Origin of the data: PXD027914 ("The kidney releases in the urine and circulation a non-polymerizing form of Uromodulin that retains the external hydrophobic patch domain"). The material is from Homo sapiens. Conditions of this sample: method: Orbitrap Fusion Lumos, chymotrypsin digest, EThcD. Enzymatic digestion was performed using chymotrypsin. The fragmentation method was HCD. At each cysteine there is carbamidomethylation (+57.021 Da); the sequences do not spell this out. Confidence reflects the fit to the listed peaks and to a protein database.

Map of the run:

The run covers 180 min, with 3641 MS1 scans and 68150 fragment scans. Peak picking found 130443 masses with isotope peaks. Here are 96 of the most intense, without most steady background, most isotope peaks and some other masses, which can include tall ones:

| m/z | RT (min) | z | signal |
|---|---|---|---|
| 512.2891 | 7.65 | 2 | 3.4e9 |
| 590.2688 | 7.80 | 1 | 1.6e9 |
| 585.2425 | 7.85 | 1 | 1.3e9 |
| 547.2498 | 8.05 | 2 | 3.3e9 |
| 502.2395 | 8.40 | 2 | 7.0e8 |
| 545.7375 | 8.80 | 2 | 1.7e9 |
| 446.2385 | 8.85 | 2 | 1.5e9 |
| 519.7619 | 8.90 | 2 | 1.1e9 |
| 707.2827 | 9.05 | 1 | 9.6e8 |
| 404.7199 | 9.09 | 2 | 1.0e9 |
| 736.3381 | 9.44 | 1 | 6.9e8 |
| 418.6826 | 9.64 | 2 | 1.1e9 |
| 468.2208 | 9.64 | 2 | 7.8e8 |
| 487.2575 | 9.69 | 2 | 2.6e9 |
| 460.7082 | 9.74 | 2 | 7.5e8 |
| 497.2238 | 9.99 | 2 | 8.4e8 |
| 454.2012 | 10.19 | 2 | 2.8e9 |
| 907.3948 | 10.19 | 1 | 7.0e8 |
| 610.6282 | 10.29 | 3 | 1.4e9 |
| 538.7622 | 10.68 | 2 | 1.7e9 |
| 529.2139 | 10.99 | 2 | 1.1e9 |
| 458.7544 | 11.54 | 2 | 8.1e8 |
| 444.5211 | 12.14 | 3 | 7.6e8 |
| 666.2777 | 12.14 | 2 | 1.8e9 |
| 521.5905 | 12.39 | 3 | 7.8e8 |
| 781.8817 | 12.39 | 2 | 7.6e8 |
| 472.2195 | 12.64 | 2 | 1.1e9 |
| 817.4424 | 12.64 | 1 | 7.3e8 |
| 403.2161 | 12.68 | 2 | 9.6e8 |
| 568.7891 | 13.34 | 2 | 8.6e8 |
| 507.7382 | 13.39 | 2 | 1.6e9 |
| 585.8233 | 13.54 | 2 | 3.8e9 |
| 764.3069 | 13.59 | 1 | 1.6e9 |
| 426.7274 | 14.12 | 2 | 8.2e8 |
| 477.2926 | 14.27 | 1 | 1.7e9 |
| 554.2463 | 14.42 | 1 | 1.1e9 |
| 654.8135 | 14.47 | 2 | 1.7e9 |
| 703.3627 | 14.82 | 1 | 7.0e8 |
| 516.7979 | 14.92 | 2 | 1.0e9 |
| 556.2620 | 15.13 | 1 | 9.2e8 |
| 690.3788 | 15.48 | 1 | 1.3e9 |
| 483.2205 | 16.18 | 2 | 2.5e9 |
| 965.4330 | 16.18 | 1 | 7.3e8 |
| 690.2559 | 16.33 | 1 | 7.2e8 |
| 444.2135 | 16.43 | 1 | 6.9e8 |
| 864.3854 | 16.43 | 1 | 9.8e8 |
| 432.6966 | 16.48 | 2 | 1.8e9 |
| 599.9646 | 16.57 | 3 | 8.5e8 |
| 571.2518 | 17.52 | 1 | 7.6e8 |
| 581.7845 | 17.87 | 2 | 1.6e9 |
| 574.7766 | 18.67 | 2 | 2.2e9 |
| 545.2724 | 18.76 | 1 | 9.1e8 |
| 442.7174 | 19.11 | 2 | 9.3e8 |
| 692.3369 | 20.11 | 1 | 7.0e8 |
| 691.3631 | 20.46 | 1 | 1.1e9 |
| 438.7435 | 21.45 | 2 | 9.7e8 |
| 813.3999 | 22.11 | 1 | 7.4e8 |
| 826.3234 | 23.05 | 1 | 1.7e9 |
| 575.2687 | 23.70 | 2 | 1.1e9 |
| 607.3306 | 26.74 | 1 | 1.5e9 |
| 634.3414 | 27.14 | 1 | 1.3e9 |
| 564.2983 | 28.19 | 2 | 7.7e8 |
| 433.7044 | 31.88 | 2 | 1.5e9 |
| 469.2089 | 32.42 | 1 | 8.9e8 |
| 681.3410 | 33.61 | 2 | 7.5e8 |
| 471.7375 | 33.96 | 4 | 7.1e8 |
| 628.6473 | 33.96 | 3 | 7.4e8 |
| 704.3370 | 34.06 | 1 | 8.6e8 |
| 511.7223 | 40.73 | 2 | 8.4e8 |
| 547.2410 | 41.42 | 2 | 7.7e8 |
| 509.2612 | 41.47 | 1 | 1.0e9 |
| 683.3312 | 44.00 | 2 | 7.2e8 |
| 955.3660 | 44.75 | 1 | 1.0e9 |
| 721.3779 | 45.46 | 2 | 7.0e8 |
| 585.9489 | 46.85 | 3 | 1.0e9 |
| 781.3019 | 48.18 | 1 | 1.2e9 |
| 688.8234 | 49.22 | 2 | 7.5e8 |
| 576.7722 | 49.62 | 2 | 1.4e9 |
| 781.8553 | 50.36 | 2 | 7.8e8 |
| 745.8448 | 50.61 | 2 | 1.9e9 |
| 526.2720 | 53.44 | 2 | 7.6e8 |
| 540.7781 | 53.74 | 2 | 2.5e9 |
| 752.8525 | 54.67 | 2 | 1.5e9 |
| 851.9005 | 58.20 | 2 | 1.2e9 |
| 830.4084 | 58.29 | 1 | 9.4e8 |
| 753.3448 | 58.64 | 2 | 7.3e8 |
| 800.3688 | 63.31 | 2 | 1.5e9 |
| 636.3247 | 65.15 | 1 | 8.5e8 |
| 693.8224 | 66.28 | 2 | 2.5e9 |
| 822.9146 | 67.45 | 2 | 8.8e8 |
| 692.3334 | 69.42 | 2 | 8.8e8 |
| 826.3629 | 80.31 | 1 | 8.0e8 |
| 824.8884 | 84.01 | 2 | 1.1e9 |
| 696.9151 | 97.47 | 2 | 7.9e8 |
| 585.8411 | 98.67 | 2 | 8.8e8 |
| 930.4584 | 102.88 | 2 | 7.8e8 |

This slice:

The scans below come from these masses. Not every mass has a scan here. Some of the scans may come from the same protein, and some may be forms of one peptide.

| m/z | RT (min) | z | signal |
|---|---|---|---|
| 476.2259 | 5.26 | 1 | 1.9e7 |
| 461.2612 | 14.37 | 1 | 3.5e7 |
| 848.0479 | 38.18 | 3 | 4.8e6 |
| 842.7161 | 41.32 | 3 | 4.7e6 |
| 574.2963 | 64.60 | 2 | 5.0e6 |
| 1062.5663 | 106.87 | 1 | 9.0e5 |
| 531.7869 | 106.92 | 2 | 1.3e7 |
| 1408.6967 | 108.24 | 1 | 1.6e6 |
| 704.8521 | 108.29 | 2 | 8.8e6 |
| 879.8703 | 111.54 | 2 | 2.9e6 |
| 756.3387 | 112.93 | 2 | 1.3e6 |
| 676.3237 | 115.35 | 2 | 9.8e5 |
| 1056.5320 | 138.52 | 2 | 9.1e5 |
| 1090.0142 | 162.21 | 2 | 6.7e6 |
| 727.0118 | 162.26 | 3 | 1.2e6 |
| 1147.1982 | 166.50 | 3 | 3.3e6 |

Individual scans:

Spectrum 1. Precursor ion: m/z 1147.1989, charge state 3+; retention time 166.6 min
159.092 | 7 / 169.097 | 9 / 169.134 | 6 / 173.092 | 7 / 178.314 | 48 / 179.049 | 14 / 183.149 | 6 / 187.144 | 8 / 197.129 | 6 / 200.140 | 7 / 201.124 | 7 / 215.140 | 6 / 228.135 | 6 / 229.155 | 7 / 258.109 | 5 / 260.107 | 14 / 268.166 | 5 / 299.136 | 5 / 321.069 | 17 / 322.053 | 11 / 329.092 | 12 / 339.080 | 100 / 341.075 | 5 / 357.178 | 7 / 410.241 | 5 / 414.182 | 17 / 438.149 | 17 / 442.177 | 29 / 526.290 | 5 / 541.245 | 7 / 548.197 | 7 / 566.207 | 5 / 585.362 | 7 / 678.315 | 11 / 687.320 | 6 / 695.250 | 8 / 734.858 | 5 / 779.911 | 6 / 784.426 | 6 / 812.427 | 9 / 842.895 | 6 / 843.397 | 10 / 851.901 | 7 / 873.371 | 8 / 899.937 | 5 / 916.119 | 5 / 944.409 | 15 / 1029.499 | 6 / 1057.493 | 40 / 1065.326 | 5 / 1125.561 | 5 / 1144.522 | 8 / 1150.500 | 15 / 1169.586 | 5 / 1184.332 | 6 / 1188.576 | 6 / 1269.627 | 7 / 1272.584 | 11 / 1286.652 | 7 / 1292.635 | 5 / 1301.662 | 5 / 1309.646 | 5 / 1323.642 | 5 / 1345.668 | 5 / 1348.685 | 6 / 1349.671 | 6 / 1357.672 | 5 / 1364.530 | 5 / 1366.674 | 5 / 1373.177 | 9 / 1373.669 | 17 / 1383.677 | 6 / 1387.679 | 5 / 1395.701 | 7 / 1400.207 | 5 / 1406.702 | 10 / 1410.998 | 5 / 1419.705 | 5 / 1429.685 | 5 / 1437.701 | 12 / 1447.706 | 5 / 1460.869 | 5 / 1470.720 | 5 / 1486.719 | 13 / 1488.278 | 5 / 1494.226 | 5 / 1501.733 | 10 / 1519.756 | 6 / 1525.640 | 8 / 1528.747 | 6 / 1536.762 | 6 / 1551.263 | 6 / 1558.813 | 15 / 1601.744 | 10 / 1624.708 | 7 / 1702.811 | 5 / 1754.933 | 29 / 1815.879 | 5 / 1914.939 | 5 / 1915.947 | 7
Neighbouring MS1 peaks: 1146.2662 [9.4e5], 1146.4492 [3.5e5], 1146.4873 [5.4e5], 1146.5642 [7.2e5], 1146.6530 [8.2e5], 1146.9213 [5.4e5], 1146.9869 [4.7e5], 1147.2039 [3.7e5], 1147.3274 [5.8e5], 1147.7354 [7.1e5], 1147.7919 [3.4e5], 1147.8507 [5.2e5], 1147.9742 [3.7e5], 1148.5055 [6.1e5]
Sequence: GQSRDAEEAISQTIDTIVDM[Oxidation]IKNNVEQVCC
How sure: 0.99
Protein: Collagen alpha-1(VI) chain (COL6A1, P12109)
Assignments: y1 179.049, int(TI-28) 187.144, int(TI-18) 197.129, int(QV-28) 200.140, int(IS) 201.124, int(TI) 215.140, int(QV) 228.135, int(EQ) 258.109, int(VC) 260.107, y2-18 321.069, y2 339.080, int(VEQ) 357.178, y3 438.149, y4-18 548.197, y4 566.207, b13-18(2+) 678.315, b13(2+) 687.320, y5 695.250, b14-18(2+) 734.858, b16-18(2+) 842.895, b16-18(2+) 13C 843.397, b16(2+) 851.901, b8 873.371, b9 944.409, a10 1029.499, b10 1057.493, b11 1144.522, y9 1150.500, b12 1272.584, b24(2+) 1323.642, b25(2+) 1373.177, b25(2+) 13C 1373.669, b26(2+) 1437.701, b14 1486.719, b27(2+) 1501.733, y12 1525.640, b28(2+) 1551.263, b15 1601.744, y13 1624.708, b17 1815.879, b18 1914.939, b18 13C 1915.947

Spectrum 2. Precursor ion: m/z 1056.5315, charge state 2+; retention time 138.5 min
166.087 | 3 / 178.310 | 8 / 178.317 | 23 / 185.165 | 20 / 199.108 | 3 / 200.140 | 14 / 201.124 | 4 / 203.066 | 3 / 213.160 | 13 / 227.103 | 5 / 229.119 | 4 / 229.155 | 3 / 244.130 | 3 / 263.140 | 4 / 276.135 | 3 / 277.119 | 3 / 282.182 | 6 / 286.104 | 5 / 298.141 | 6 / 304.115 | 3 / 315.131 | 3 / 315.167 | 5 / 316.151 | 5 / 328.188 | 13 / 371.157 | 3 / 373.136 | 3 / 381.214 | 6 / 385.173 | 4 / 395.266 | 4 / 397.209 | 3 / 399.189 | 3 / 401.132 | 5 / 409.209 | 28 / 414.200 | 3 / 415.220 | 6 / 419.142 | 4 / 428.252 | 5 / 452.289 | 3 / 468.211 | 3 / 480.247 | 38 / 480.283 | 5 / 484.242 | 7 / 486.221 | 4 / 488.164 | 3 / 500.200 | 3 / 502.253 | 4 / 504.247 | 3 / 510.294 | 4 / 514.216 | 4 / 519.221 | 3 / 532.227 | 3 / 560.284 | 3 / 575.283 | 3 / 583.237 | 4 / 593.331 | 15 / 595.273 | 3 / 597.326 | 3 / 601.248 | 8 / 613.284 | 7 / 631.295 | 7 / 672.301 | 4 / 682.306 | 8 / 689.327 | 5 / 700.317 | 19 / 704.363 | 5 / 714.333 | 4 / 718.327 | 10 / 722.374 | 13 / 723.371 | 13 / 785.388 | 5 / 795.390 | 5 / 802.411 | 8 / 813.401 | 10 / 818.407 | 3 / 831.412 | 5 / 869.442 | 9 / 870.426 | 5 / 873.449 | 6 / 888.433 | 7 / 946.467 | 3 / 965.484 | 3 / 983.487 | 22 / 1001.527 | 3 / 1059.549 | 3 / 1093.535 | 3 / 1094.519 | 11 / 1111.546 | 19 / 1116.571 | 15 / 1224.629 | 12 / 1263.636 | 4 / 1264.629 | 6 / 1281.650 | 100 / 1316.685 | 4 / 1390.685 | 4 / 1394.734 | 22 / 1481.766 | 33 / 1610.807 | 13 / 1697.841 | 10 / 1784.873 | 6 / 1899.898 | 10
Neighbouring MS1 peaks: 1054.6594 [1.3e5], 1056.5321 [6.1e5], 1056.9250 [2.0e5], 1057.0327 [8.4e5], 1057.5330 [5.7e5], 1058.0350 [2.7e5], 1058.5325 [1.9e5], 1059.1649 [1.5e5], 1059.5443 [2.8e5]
Sequence: VLDSSESIGLQNFEIAKDF
How sure: 0.99
Protein: Collagen alpha-1(VI) chain (COL6A1, P12109)
Assignments: y1 166.087, a2 185.165, int(AK) 200.140, int(SI) 201.124, int(DS) 203.066, b2 213.160, int(LD) 229.119, int(KD) 244.130, int(FE) 277.119, int(SSE-18) 286.104, int(LDS-18) 298.141, int(SSE) 304.115, int(AKD) 315.167, int(LDS) 316.151, b3 328.188, b4-18 397.209, y3 409.209, b4 415.220, int(DSSE) 419.142, int(IAKD) 428.252, y4 480.247, b5-18 484.242, b5 502.253, int(NFEI) 504.247, int(QNFE) 519.221, y5 593.331, b6-18 613.284, b6 631.295, b7-18 700.317, y6-18 704.363, b7 718.327, y6 722.374, b8-18 813.401, b8 831.412, y7 869.442, b9-18 870.426, b9 888.433, y8-18 965.484, y8 983.487, b10 1001.527, y9-18 1093.535, y9-17 1094.519, y9 1111.546, y10 1224.629, y11-18 1263.636, y11-17 1264.629, y11 1281.650, b13 1390.685, y12 1394.734, y13 1481.766, y14 1610.807, y15 1697.841, y16 1784.873, y17 1899.898

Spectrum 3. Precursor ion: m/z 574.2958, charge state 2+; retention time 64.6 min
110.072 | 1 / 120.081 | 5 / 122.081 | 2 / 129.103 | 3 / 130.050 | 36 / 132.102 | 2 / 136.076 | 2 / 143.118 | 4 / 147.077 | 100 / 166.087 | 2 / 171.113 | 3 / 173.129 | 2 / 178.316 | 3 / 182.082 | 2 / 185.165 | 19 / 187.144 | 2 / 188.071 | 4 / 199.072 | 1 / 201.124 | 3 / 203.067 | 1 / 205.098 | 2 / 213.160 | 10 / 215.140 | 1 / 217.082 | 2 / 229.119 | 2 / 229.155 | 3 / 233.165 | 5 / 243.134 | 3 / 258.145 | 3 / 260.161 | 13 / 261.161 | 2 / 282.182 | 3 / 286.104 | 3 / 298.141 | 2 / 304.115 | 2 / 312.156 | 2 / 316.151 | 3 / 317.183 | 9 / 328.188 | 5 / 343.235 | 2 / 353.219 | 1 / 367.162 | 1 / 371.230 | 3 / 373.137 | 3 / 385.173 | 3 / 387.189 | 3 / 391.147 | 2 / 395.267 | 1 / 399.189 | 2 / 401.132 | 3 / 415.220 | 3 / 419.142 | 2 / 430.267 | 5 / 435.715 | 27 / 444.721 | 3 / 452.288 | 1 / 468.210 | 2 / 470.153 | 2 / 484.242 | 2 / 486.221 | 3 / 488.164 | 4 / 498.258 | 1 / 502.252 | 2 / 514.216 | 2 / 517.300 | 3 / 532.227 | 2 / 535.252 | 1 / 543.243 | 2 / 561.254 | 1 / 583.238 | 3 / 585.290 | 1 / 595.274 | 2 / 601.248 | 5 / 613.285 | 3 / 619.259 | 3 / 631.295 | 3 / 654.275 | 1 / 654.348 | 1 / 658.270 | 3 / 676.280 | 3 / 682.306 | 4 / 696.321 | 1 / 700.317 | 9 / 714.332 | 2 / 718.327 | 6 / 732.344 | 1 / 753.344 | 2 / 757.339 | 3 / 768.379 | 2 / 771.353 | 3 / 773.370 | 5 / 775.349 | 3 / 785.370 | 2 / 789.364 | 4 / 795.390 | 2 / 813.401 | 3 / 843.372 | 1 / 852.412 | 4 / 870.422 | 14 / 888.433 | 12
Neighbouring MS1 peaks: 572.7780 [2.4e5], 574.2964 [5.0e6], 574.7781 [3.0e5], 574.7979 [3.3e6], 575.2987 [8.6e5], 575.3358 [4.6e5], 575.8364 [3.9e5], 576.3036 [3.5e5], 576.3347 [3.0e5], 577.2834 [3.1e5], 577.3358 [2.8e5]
Relative to scan 2, the neutral mass is about 964.47 Da lighter. The peaks in common include that scan's b2, b3, b4, b5, b6, b7 and b9. Shifted by that mass: scan 2's y9 to 147.077 (y1 here), y10 to 260.161 (y2 here), y11 to 317.183 (y3 here), y12 to 430.267 (y4 here), y13 to 517.300 (y5 here).
Sequence: VLDSSESIGLQ
How sure: 0.99
Protein: Collagen alpha-1(VI) chain (COL6A1, P12109)
Assignments: y1-17 130.050, int(IG-28) 143.118, y1 147.077, int(IG) 171.113, int(SI-28) 173.129, a2 185.165, int(SE-18) 199.072, int(SI) 201.124, int(DS) 203.067, b2 213.160, int(SE) 217.082, int(LD) 229.119, y2-17 243.134, int(SIG) 258.145, y2 260.161, int(SSE-18) 286.104, int(LDS-18) 298.141, int(SSE) 304.115, int(LDS) 316.151, y3 317.183, b3 328.188, int(SIGL) 371.230, int(ESIG) 387.189, int(SSES) 391.147, b4 415.220, int(DSSE) 419.142, y4 430.267, b5-18 484.242, b5 502.252, y5 517.300, b6-18 613.285, b6 631.295, b7-18 700.317, b7 718.327, b8-18 813.401, b9-18 870.422, b9 888.433

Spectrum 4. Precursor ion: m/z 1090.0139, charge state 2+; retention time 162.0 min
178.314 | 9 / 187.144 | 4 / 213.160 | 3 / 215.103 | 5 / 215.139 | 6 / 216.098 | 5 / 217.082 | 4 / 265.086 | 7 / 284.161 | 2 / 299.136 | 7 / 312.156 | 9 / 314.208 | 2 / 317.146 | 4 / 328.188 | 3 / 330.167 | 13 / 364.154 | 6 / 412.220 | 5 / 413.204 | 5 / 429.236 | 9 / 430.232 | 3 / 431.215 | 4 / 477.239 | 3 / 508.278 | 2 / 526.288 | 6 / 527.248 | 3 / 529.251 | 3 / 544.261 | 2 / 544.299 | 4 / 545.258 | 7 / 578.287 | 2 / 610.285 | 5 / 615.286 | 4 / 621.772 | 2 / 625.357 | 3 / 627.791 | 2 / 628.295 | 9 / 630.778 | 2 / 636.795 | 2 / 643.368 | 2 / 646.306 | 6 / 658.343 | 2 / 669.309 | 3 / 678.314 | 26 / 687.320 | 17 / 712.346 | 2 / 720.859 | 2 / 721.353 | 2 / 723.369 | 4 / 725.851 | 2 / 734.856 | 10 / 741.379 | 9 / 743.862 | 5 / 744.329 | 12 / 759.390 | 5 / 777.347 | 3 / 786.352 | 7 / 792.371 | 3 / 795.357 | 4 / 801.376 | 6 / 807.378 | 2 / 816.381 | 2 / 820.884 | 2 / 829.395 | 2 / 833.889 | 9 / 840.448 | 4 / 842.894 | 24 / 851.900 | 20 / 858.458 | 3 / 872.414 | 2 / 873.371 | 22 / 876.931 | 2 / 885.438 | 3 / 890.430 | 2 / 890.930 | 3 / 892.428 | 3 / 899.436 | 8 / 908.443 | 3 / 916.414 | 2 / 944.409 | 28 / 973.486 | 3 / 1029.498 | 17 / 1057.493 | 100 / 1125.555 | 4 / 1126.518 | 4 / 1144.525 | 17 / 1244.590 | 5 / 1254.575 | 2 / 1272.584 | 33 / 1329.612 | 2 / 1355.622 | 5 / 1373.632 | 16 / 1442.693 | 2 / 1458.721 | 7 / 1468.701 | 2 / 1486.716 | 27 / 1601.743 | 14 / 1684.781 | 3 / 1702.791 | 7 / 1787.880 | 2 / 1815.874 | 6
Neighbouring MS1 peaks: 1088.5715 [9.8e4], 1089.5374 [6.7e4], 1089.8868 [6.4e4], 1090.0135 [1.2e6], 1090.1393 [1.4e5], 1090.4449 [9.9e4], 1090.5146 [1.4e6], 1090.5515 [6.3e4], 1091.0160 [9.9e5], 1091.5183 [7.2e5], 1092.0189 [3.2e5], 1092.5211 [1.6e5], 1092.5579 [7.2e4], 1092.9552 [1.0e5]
Compared with scan 1, this peptide measures about 1260.56 Da lighter. Shared peaks include scan 1's b10, b11, b12, b13(2+), b14, b15, b16(2+) and b17. Moved by the same mass: scan 1's y12 to 265.086 (y2 here), y13 to 364.154 (y3 here).
Sequence: GQSRDAEEAISQTIDTIVDM
How sure: 0.99
Protein: Collagen alpha-1(VI) chain (COL6A1, P12109)
Assignments: int(TI-28) 187.144, int(IV) 213.160, int(VD) 215.103, int(TI) 215.139, int(QS) 216.098, int(DT) 217.082, y2 265.086, int(SQT-18) 299.136, int(TID-18) 312.156, int(TIV) 314.208, int(SQT) 317.146, int(IVD) 328.188, int(TID) 330.167, y3 364.154, int(DTIV) 429.236, int(ISQT) 430.232, int(TIDT) 431.215, y4 477.239, b10(2+) 529.251, y5 578.287, b6 615.286, b12-18(2+) 627.791, b12(2+) 636.795, b13-18(2+) 678.314, b13(2+) 687.320, b14-18(2+) 734.856, b14(2+) 743.862, b7 744.329, b15-18(2+) 792.371, b15(2+) 801.376, b16-18(2+) 842.894, b16(2+) 851.900, b8 873.371, b17-18(2+) 899.436, b17(2+) 908.443, a9 916.414, b9 944.409, a10 1029.498, b10 1057.493, b11-18 1126.518, b11 1144.525, a12 1244.590, b12-18 1254.575, b12 1272.584, b13-18 1355.622, b13 1373.632, a14 1458.721, b14-18 1468.701, b14 1486.716, b15 1601.743, b16-18 1684.781, b16 1702.791, a17 1787.880, b17 1815.874

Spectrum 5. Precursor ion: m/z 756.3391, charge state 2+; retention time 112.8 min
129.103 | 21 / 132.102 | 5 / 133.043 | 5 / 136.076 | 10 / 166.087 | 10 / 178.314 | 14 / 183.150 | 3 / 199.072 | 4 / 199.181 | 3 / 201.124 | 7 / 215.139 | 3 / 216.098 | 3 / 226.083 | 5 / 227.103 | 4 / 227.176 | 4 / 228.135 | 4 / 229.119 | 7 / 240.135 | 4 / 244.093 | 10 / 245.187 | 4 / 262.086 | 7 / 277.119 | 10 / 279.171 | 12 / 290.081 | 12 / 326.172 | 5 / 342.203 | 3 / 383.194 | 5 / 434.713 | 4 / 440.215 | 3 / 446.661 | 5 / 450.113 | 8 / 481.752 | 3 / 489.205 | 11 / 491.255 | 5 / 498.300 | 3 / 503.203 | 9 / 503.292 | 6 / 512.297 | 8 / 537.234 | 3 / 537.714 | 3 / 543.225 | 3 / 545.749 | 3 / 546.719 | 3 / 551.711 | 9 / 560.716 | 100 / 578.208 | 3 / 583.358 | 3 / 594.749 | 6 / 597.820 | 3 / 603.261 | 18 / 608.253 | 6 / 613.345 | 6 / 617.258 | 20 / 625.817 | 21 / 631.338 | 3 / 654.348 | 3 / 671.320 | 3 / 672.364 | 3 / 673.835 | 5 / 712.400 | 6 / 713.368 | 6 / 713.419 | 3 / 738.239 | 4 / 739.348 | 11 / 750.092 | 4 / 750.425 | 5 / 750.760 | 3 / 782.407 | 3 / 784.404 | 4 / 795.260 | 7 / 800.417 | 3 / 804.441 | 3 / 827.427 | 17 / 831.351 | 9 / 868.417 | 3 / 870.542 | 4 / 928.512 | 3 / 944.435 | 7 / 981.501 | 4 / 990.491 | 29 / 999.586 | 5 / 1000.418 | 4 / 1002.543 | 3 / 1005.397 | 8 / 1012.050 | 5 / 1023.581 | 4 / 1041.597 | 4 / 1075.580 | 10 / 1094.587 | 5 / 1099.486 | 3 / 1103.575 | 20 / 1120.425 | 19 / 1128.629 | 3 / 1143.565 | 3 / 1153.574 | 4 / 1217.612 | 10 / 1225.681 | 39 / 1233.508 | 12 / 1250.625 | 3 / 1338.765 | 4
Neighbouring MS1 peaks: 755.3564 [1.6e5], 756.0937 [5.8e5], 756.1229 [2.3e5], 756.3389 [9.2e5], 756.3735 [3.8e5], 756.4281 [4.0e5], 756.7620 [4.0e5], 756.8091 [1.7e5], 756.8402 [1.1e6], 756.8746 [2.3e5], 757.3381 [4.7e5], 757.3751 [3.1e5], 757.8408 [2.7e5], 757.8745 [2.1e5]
Sequence: CECKCGPIDLLF
How sure: 0.99
Protein: Collagen alpha-1(VI) chain (COL6A1, P12109)
Assignments: a1 133.043, y1 166.087, a2 262.086, y2 279.171, b2 290.081, int(PID) 326.172, int(IDL) 342.203, int(GPID) 383.194, b7(2+) 446.661, b3 450.113, b8(2+) 503.203, b9-18(2+) 551.711, b9(2+) 560.716, b4 578.208, b10-18(2+) 608.253, b10(2+) 617.258, b5 738.239, b6 795.260, b8 1005.397, b9 1120.425, b10 1233.508

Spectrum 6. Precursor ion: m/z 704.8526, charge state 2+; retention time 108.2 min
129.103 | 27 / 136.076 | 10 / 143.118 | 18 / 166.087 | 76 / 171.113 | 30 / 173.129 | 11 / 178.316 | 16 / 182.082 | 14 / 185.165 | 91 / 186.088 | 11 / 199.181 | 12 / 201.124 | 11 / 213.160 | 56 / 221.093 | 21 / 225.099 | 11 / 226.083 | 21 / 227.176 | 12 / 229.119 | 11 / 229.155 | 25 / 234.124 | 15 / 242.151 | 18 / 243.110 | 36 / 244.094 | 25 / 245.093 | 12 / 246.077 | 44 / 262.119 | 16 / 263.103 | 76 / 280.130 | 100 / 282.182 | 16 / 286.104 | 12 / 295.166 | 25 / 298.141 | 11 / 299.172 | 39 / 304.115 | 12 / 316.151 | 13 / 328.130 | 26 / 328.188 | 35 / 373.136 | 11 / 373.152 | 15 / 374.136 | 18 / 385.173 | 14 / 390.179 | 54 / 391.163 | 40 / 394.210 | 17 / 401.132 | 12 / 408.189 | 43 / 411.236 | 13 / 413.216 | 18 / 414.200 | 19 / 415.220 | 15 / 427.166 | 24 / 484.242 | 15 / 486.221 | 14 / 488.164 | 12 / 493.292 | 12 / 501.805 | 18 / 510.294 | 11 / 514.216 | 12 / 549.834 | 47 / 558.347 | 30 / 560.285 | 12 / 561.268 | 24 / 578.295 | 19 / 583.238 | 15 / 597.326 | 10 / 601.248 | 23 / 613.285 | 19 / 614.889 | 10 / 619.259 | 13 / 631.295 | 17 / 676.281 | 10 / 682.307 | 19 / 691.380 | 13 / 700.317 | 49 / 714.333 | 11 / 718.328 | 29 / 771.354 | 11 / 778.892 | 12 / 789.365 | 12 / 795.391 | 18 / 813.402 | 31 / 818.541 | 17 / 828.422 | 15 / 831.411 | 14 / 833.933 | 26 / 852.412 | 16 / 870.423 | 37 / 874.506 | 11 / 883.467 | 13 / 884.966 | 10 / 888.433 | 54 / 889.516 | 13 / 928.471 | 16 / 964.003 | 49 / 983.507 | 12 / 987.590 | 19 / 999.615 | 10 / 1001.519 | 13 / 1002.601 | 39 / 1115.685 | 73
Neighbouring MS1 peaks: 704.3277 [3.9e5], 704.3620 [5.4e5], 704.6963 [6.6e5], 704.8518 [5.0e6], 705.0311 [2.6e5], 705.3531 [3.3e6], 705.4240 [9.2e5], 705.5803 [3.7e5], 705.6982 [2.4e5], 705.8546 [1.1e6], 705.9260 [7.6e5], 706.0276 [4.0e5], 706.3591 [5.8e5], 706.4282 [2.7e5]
Compared with scan 3, the neutral mass is about 261.11 Da heavier. The peaks in common include scan 3's b2, b3, b4, b6, b7 and b9. Moved by the same mass: scan 3's y1 to 408.189 (y3 here), y3 to 578.295 (y5 here), y4 to 691.380 (y6 here).
Sequence: VLDSSESIGLQNF
How sure: 0.99
Protein: Collagen alpha-1(VI) chain (COL6A1, P12109)
Assignments: y1 166.087, a2 185.165, b2 213.160, y2-18 262.119, y2-17 263.103, y2 280.130, int(SSE-18) 286.104, int(LDS-18) 298.141, int(GLQ) 299.172, int(SSE) 304.115, int(LDS) 316.151, b3 328.188, y3-18 390.179, y3-17 391.163, y3 408.189, int(GLQN) 413.216, b4 415.220, b5-18 484.242, y5-17 561.268, y5 578.295, b6-18 613.285, b6 631.295, y6 691.380, b7-18 700.317, b7 718.328, b8-18 813.402, b8 831.411, b9-18 870.423, b9 888.433, b10-18 983.507, b10 1001.519

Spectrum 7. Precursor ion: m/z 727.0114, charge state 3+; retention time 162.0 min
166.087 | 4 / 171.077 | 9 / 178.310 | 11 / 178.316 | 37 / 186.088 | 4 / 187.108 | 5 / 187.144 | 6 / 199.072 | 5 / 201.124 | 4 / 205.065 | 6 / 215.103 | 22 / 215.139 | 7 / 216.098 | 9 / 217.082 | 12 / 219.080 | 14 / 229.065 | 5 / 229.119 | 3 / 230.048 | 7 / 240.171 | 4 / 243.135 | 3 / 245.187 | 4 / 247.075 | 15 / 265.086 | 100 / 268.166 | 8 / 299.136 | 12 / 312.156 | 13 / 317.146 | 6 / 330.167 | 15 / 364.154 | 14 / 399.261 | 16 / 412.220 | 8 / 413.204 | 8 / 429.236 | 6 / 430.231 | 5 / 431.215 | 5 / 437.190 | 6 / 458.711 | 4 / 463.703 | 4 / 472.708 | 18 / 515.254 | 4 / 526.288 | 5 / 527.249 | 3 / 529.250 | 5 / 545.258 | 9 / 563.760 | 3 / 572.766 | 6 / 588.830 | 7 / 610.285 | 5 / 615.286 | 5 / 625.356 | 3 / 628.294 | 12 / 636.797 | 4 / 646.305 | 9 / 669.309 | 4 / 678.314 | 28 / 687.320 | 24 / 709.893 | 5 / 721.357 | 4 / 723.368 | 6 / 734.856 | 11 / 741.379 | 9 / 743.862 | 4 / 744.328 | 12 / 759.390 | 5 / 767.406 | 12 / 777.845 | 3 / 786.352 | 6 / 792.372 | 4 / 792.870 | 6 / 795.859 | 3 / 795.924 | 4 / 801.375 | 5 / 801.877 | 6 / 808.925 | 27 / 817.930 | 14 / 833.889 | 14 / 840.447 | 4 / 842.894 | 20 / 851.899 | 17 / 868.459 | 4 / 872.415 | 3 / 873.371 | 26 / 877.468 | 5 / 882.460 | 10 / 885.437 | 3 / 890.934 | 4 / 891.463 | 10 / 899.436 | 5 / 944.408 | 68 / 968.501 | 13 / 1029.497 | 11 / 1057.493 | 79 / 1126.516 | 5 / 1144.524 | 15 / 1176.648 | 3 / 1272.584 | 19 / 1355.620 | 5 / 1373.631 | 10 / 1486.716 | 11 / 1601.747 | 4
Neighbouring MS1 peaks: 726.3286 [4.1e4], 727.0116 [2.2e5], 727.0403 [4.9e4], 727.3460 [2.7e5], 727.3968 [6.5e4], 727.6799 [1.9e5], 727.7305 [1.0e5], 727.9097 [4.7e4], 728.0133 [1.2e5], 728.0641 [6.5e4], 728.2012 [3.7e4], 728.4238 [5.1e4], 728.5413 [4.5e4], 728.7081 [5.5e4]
Same neutral mass as scan 4, in a different charge state and at about the same time. Recurring here: scan 4's b13(2+), b14, b14(2+), b15, b15(2+), b16(2+), y2 and y3.
Sequence: GQSRDAEEAISQTIDTIVDM
How sure: 0.99
Protein: Collagen alpha-1(VI) chain (COL6A1, P12109)
Assignments: b2 186.088, int(VD-28) 187.108, int(TI-28) 187.144, int(DT-18) 199.072, int(IS) 201.124, int(VD) 215.103, int(TI) 215.139, int(QS) 216.098, int(DT) 217.082, int(ID) 229.119, y2-18 247.075, y2 265.086, int(SQT-18) 299.136, int(TID-18) 312.156, int(SQT) 317.146, int(TID) 330.167, y3 364.154, int(DTIV) 429.236, int(ISQT) 430.231, int(TIDT) 431.215, b8(2+) 437.190, b9-18(2+) 463.703, b9(2+) 472.708, b10(2+) 529.250, b11-18(2+) 563.760, b11(2+) 572.766, b6 615.286, b12(2+) 636.797, b13-18(2+) 678.314, b13(2+) 687.320, b14-18(2+) 734.856, b14(2+) 743.862, b7 744.328, b15-18(2+) 792.372, b15-17(2+) 792.870, b15(2+) 801.375, b15(2+) 13C 801.877, b16-18(2+) 842.894, b16(2+) 851.899, b8 873.371, b17-18(2+) 899.436, b9 944.408, a10 1029.497, b10 1057.493, b11-18 1126.516, b11 1144.524, b12 1272.584, b13-18 1355.620, b13 1373.631, b14 1486.716, b15 1601.747

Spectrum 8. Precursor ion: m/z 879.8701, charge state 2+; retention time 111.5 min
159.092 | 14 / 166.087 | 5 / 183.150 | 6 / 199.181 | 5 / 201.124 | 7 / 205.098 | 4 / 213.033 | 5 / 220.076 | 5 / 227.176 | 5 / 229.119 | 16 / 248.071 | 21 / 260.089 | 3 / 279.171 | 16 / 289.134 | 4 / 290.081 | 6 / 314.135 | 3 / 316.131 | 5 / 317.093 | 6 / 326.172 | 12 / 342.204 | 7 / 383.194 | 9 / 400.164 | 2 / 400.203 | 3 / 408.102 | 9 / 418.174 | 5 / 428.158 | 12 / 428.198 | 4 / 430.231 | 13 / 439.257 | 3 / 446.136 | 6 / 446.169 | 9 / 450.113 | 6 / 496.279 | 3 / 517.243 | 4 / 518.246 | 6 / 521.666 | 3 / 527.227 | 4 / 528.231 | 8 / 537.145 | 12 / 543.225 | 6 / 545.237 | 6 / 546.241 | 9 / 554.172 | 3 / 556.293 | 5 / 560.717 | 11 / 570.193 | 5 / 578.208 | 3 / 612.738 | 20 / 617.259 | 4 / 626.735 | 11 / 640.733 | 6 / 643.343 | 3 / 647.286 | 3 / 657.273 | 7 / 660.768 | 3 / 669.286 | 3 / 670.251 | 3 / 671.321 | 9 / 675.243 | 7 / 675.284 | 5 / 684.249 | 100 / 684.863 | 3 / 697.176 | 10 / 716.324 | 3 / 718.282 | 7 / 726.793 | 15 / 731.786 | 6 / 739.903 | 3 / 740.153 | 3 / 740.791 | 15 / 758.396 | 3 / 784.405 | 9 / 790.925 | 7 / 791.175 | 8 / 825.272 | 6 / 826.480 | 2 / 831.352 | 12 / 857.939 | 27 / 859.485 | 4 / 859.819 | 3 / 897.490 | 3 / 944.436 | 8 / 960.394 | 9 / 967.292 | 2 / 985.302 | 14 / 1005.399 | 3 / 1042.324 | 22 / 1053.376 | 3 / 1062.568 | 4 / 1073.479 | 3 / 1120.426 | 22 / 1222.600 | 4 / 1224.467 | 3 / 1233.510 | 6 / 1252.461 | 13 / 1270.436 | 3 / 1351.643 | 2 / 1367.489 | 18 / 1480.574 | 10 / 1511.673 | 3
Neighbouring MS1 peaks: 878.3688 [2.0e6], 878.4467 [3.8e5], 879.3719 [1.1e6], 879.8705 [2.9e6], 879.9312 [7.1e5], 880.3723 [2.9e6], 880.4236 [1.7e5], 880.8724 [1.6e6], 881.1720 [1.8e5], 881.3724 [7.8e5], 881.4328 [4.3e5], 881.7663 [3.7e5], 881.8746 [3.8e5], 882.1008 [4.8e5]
Compared with scan 5, this peptide measures about 247.06 Da heavier. Shared peaks include scan 5's y1 and y2. Moved by the same mass: that scan's b2 to 537.145 (b4 here), b3 to 697.176 (b5 here), b4 to 825.272 (b6 here), b5 to 985.302 (b7 here), b6 to 1042.324 (b8 here).
Sequence: SCCECKCGPIDLLF
How sure: 0.99
Protein: Collagen alpha-1(VI) chain (COL6A1, P12109)
Assignments: y1 166.087, a2 220.076, b2 248.071, y2 279.171, int(PID) 326.172, int(IDL) 342.204, int(GPID) 383.194, int(ECK-18) 400.164, b3 408.102, int(ECK) 418.174, int(CGPI) 428.198, int(PIDL) 439.257, int(CCE) 450.113, b8(2+) 521.666, b4 537.145, b9(2+) 570.193, int(CECK) 578.208, b10(2+) 626.735, b11-18(2+) 675.243, b11(2+) 684.249, b5 697.176, b12-18(2+) 731.786, b12(2+) 740.791, b6 825.272, b7-18 967.292, b7 985.302, b8 1042.324, y9 1062.568, y10 1222.600, a10 1224.467, b10 1252.461, y11 1351.643, b11 1367.489, b12 1480.574, y12 1511.673

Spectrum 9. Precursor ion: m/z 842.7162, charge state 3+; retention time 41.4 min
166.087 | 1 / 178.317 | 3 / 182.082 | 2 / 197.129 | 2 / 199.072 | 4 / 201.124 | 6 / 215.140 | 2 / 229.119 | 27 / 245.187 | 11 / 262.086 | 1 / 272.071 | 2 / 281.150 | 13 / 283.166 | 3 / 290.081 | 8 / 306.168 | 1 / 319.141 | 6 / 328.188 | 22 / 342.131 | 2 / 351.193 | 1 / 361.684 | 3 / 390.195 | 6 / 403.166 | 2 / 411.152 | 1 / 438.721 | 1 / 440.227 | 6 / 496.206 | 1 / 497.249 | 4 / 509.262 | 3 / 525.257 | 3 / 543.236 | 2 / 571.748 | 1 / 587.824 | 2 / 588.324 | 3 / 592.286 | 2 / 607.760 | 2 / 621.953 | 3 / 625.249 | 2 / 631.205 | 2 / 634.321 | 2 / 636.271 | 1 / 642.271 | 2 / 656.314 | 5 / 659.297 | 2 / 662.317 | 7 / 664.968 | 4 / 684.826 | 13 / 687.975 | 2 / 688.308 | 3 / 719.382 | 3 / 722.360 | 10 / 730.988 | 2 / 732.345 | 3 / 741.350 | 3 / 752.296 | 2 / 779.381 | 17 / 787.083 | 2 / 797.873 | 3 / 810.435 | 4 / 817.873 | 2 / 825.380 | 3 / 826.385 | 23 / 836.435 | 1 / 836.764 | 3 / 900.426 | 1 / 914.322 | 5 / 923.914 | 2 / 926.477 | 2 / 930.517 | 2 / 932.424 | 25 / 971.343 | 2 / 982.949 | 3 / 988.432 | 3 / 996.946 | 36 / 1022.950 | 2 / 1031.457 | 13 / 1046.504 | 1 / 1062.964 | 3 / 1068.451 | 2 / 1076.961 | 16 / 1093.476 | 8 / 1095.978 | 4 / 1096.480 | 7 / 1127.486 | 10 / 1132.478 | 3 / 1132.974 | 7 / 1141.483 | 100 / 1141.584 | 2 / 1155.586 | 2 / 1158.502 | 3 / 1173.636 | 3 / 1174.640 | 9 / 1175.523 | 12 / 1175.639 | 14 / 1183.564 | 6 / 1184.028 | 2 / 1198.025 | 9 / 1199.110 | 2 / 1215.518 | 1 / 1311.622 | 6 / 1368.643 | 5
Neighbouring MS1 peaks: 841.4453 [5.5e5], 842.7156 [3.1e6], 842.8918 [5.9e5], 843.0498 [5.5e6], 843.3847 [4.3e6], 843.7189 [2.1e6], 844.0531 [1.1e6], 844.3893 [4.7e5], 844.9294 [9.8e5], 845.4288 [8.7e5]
Sequence: RGPEGPQGPP[Oxidation]GHQGP[Oxidation]P[Oxidation]GPDECEIL
How sure: 0.70
Protein: Collagen alpha-1(VI) chain (COL6A1, P12109), if the peptide is right
Assignments: y2 245.187, int(EC-28) 262.086, int(EC-18) 272.071, int(EC) 290.081, int(PDE) 342.131, b7(2+) 361.684, b8(2+) 390.195, int(CEI) 403.166, b9(2+) 438.721, b4 440.227, int(P[Oxidation]P[Oxidation]GPD) 496.206, b5 497.249, b12(2+) 592.286, int(P[Oxidation]P[Oxidation]GPDE) 625.249, int(PDECE) 631.205, b13(2+) 656.314, b14(2+) 684.826, b7 722.360, b15-18(2+) 732.345, b15(2+) 741.350, b8 779.381, b16(2+) 797.873, b17-17(2+) 817.873, b17(2+) 826.385, b19-17(2+) 923.914, b19(2+) 932.424, b20-17(2+) 988.432, b20(2+) 996.946, b11 1046.504, b21-17(2+) 1068.451, b21(2+) 1076.961, b22-18(2+) 1132.478, b22-17(2+) 1132.974, b22(2+) 1141.483, y10 1158.502, b12 1183.564, b23(2+) 1198.025, y11 1215.518, b13 1311.622, b14 1368.643

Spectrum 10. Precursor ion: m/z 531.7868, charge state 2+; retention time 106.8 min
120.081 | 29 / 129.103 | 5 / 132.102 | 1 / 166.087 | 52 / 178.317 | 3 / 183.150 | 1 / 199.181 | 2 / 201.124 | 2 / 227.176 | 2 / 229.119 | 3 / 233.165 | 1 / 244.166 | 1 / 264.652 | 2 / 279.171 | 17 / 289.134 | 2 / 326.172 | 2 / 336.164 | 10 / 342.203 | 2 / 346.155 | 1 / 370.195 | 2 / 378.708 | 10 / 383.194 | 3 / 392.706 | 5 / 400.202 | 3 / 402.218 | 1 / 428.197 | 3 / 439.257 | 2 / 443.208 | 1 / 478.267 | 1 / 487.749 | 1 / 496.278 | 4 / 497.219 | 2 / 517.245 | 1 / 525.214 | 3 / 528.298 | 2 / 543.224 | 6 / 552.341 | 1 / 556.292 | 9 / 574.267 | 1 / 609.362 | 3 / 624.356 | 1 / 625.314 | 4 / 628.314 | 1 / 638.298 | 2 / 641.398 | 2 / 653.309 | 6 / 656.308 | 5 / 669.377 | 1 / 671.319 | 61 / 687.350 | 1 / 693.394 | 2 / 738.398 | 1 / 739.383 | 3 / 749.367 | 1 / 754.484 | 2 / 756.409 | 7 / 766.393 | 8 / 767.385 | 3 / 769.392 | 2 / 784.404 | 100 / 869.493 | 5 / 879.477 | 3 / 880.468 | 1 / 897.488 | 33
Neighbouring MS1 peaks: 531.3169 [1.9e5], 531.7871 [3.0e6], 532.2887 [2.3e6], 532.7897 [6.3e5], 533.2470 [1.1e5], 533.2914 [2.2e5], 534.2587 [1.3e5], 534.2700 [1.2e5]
Relative to scan 5, this peptide measures about 449.10 Da lighter. The peaks in common include scan 5's y1 and y2. Moved by the same mass, divided by the ion's charge: that scan's b5 to 289.134 (b2 here), b6 to 346.155 (b3 here), b8 to 556.292 (b5 here), b9 to 671.319 (b6 here), b9(2+) to 336.164 (b6(2+) here).
Sequence: KCGPIDLLF
How sure: 0.99
Protein: Collagen alpha-1(VI) chain (COL6A1, P12109)
Assignments: immonium F 120.081, y1 166.087, int(LL-28) 199.181, int(ID-28) 201.124, int(LL) 227.176, int(ID) 229.119, y2 279.171, b2 289.134, int(PID) 326.172, b6(2+) 336.164, int(IDL) 342.203, b3 346.155, int(GPID) 383.194, b7(2+) 392.706, int(CGPI) 428.197, int(PIDL) 439.257, b4 443.208, a5 528.298, int(PIDLL) 552.341, b5 556.292, b6-18 653.309, b6 671.319, a7 756.409, b7-18 766.393, b7 784.404, a8 869.493, b8-18 879.477, b8-17 880.468, b8 897.488

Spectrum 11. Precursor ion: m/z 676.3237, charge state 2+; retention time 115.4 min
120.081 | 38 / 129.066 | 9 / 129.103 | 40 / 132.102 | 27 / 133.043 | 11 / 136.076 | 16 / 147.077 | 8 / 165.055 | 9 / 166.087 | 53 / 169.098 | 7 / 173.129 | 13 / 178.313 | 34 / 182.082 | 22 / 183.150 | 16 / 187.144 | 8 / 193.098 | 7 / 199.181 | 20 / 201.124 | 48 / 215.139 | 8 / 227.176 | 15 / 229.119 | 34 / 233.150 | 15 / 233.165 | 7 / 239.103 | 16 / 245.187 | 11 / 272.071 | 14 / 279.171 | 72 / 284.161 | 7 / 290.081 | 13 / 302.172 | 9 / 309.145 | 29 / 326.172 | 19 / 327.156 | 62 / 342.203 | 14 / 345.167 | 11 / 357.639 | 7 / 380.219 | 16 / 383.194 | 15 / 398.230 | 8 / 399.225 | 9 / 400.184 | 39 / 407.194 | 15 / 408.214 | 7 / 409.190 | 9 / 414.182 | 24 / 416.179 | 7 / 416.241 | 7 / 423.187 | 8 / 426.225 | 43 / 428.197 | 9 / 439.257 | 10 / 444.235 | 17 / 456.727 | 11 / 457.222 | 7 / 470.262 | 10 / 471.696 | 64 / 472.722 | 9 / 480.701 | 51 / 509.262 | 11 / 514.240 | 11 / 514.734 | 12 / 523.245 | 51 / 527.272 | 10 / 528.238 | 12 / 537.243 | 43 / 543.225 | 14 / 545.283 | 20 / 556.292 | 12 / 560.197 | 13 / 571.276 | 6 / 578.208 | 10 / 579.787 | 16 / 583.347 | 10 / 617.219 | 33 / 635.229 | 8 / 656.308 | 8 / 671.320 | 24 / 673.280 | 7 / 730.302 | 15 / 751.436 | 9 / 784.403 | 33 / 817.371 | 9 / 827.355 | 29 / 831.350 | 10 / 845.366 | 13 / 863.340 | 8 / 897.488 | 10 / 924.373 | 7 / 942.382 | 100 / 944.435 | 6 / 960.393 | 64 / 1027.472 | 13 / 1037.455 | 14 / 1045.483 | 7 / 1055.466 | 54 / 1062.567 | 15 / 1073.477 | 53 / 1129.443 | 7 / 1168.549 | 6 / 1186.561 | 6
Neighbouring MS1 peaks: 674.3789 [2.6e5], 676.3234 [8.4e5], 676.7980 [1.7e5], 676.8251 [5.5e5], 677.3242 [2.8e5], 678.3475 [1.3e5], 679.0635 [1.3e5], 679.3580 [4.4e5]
Compared with scan 5, this peptide measures about 160.03 Da lighter. The peaks in common include that scan's y1 and y2. Moved by the same mass, divided by the ion's charge: that scan's b3 to 290.081 (b2 here), b5 to 578.208 (b4 here), b6 to 635.229 (b5 here), b8 to 845.366 (b7 here), b8(2+) to 423.187 (b7(2+) here).
Sequence: ECKCGPIDLLF
How sure: 0.99
Protein: Collagen alpha-1(VI) chain (COL6A1, P12109)
Assignments: immonium F 120.081, immonium C(cam) 133.043, y1 166.087, int(LL-28) 199.181, int(ID-28) 201.124, int(LL) 227.176, int(ID) 229.119, b2-18 272.071, y2 279.171, b2 290.081, int(PID) 326.172, int(IDL) 342.203, b6-18(2+) 357.639, int(GPID) 383.194, b7-18(2+) 414.182, b7(2+) 423.187, int(CGPI) 428.197, int(PIDL) 439.257, b8-18(2+) 471.696, b8(2+) 480.701, b9-18(2+) 528.238, b9(2+) 537.243, b4-18 560.197, b4 578.208, b5-18 617.219, b5 635.229, a7 817.371, b7-18 827.355, b7 845.366, b8-18 942.382, b8 960.393, a9 1045.483, b9-18 1055.466, y9 1062.567, b9 1073.477, b10-18 1168.549, b10 1186.561

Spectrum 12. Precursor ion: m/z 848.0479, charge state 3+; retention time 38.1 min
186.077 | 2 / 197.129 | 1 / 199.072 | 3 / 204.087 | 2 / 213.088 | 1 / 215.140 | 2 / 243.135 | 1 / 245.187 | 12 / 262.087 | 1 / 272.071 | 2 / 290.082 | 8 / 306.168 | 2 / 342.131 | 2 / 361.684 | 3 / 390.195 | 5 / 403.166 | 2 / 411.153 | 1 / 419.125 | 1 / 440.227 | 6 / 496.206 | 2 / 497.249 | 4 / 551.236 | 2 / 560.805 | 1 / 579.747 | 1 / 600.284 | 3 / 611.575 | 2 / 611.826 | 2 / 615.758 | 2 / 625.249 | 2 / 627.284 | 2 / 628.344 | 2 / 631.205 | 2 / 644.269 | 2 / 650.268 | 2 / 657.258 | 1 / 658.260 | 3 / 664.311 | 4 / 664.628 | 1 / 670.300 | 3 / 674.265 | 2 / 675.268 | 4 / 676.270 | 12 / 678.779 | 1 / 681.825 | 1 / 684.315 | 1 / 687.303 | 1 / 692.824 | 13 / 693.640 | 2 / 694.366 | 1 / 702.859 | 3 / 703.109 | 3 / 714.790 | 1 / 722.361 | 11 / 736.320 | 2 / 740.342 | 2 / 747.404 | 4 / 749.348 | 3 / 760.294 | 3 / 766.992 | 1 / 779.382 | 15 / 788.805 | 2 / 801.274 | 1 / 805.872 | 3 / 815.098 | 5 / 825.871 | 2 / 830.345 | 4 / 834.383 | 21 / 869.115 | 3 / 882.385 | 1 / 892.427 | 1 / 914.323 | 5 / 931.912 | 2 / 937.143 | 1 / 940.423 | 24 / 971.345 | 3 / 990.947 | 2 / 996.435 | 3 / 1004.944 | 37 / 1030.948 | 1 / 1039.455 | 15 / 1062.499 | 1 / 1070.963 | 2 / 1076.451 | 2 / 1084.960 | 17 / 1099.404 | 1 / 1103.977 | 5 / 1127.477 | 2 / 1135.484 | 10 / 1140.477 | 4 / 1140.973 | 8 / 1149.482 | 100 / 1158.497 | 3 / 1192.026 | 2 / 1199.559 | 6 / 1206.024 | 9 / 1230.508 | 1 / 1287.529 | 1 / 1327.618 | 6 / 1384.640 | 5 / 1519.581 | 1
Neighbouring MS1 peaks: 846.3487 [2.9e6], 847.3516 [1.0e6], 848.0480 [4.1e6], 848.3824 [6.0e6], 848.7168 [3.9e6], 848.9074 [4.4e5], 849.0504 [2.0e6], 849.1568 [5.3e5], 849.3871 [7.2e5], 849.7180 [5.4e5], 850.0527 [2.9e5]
Sequence: RGPEGPQGP[Oxidation]P[Oxidation]GHQGP[Oxidation]P[Oxidation]GPDECEIL
How sure: 0.75
Protein: Collagen alpha-1(VI) chain (COL6A1, P12109), if the peptide is right
Assignments: int(PD) 213.088, int(EI-28) 215.140, int(EI) 243.135, y2 245.187, int(EC-28) 262.087, int(EC-18) 272.071, int(EC) 290.082, int(PDE) 342.131, b7(2+) 361.684, b8(2+) 390.195, int(CEI) 403.166, int(ECE) 419.125, b4 440.227, int(P[Oxidation]P[Oxidation]GPD) 496.206, b5 497.249, b12(2+) 600.284, int(P[Oxidation]P[Oxidation]GPDE) 625.249, int(PDECE) 631.205, b13(2+) 664.311, b14-17(2+) 684.315, b14(2+) 692.824, a7 694.366, b7 722.361, b15-18(2+) 740.342, b15(2+) 749.348, b8 779.382, b16(2+) 805.872, b17(2+) 834.383, y16(2+) 882.385, b9 892.427, b19-17(2+) 931.912, b19(2+) 940.423, b20-17(2+) 996.435, b20(2+) 1004.944, b11 1062.499, b21-17(2+) 1076.451, b21(2+) 1084.960, b22-17(2+) 1140.973, b22(2+) 1149.482, y10 1158.497, b12 1199.559, b23(2+) 1206.024, b13 1327.618, b14 1384.640

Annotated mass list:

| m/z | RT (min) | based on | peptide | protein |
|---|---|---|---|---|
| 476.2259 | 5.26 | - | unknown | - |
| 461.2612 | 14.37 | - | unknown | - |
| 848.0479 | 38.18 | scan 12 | RGPEGPQGP[Oxidation]P[Oxidation]GHQGP[Oxidation]P[Oxidation]GPDECEIL (uncertain) | COL6A1, if the peptide is right |
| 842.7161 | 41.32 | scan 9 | RGPEGPQGPP[Oxidation]GHQGP[Oxidation]P[Oxidation]GPDECEIL (uncertain) | COL6A1, if the peptide is right |
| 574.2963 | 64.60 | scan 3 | VLDSSESIGLQ | COL6A1 |
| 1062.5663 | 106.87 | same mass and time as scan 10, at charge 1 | KCGPIDLLF | COL6A1 |
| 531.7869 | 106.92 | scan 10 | KCGPIDLLF | COL6A1 |
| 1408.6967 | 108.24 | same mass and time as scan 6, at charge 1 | VLDSSESIGLQNF | COL6A1 |
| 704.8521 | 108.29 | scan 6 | VLDSSESIGLQNF | COL6A1 |
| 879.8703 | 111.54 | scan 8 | SCCECKCGPIDLLF | COL6A1 |
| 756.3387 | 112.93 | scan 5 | CECKCGPIDLLF | COL6A1 |
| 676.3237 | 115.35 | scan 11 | ECKCGPIDLLF | COL6A1 |
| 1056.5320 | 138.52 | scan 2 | VLDSSESIGLQNFEIAKDF | COL6A1 |
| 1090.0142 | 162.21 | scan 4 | GQSRDAEEAISQTIDTIVDM | COL6A1 |
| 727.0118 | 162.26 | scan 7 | GQSRDAEEAISQTIDTIVDM | COL6A1 |
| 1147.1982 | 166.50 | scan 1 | GQSRDAEEAISQTIDTIVDM[Oxidation]IKNNVEQVCC | COL6A1 |

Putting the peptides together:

- Scans 1, 2, 3, 4, 5, 6, 7, 8, 10 and 11: 9 peptides of Collagen alpha-1(VI) chain (COL6A1, P12109). These scans cover residues 219-248 and 605-637 of its 1028 residues. Scans 9 and 12 may belong here too.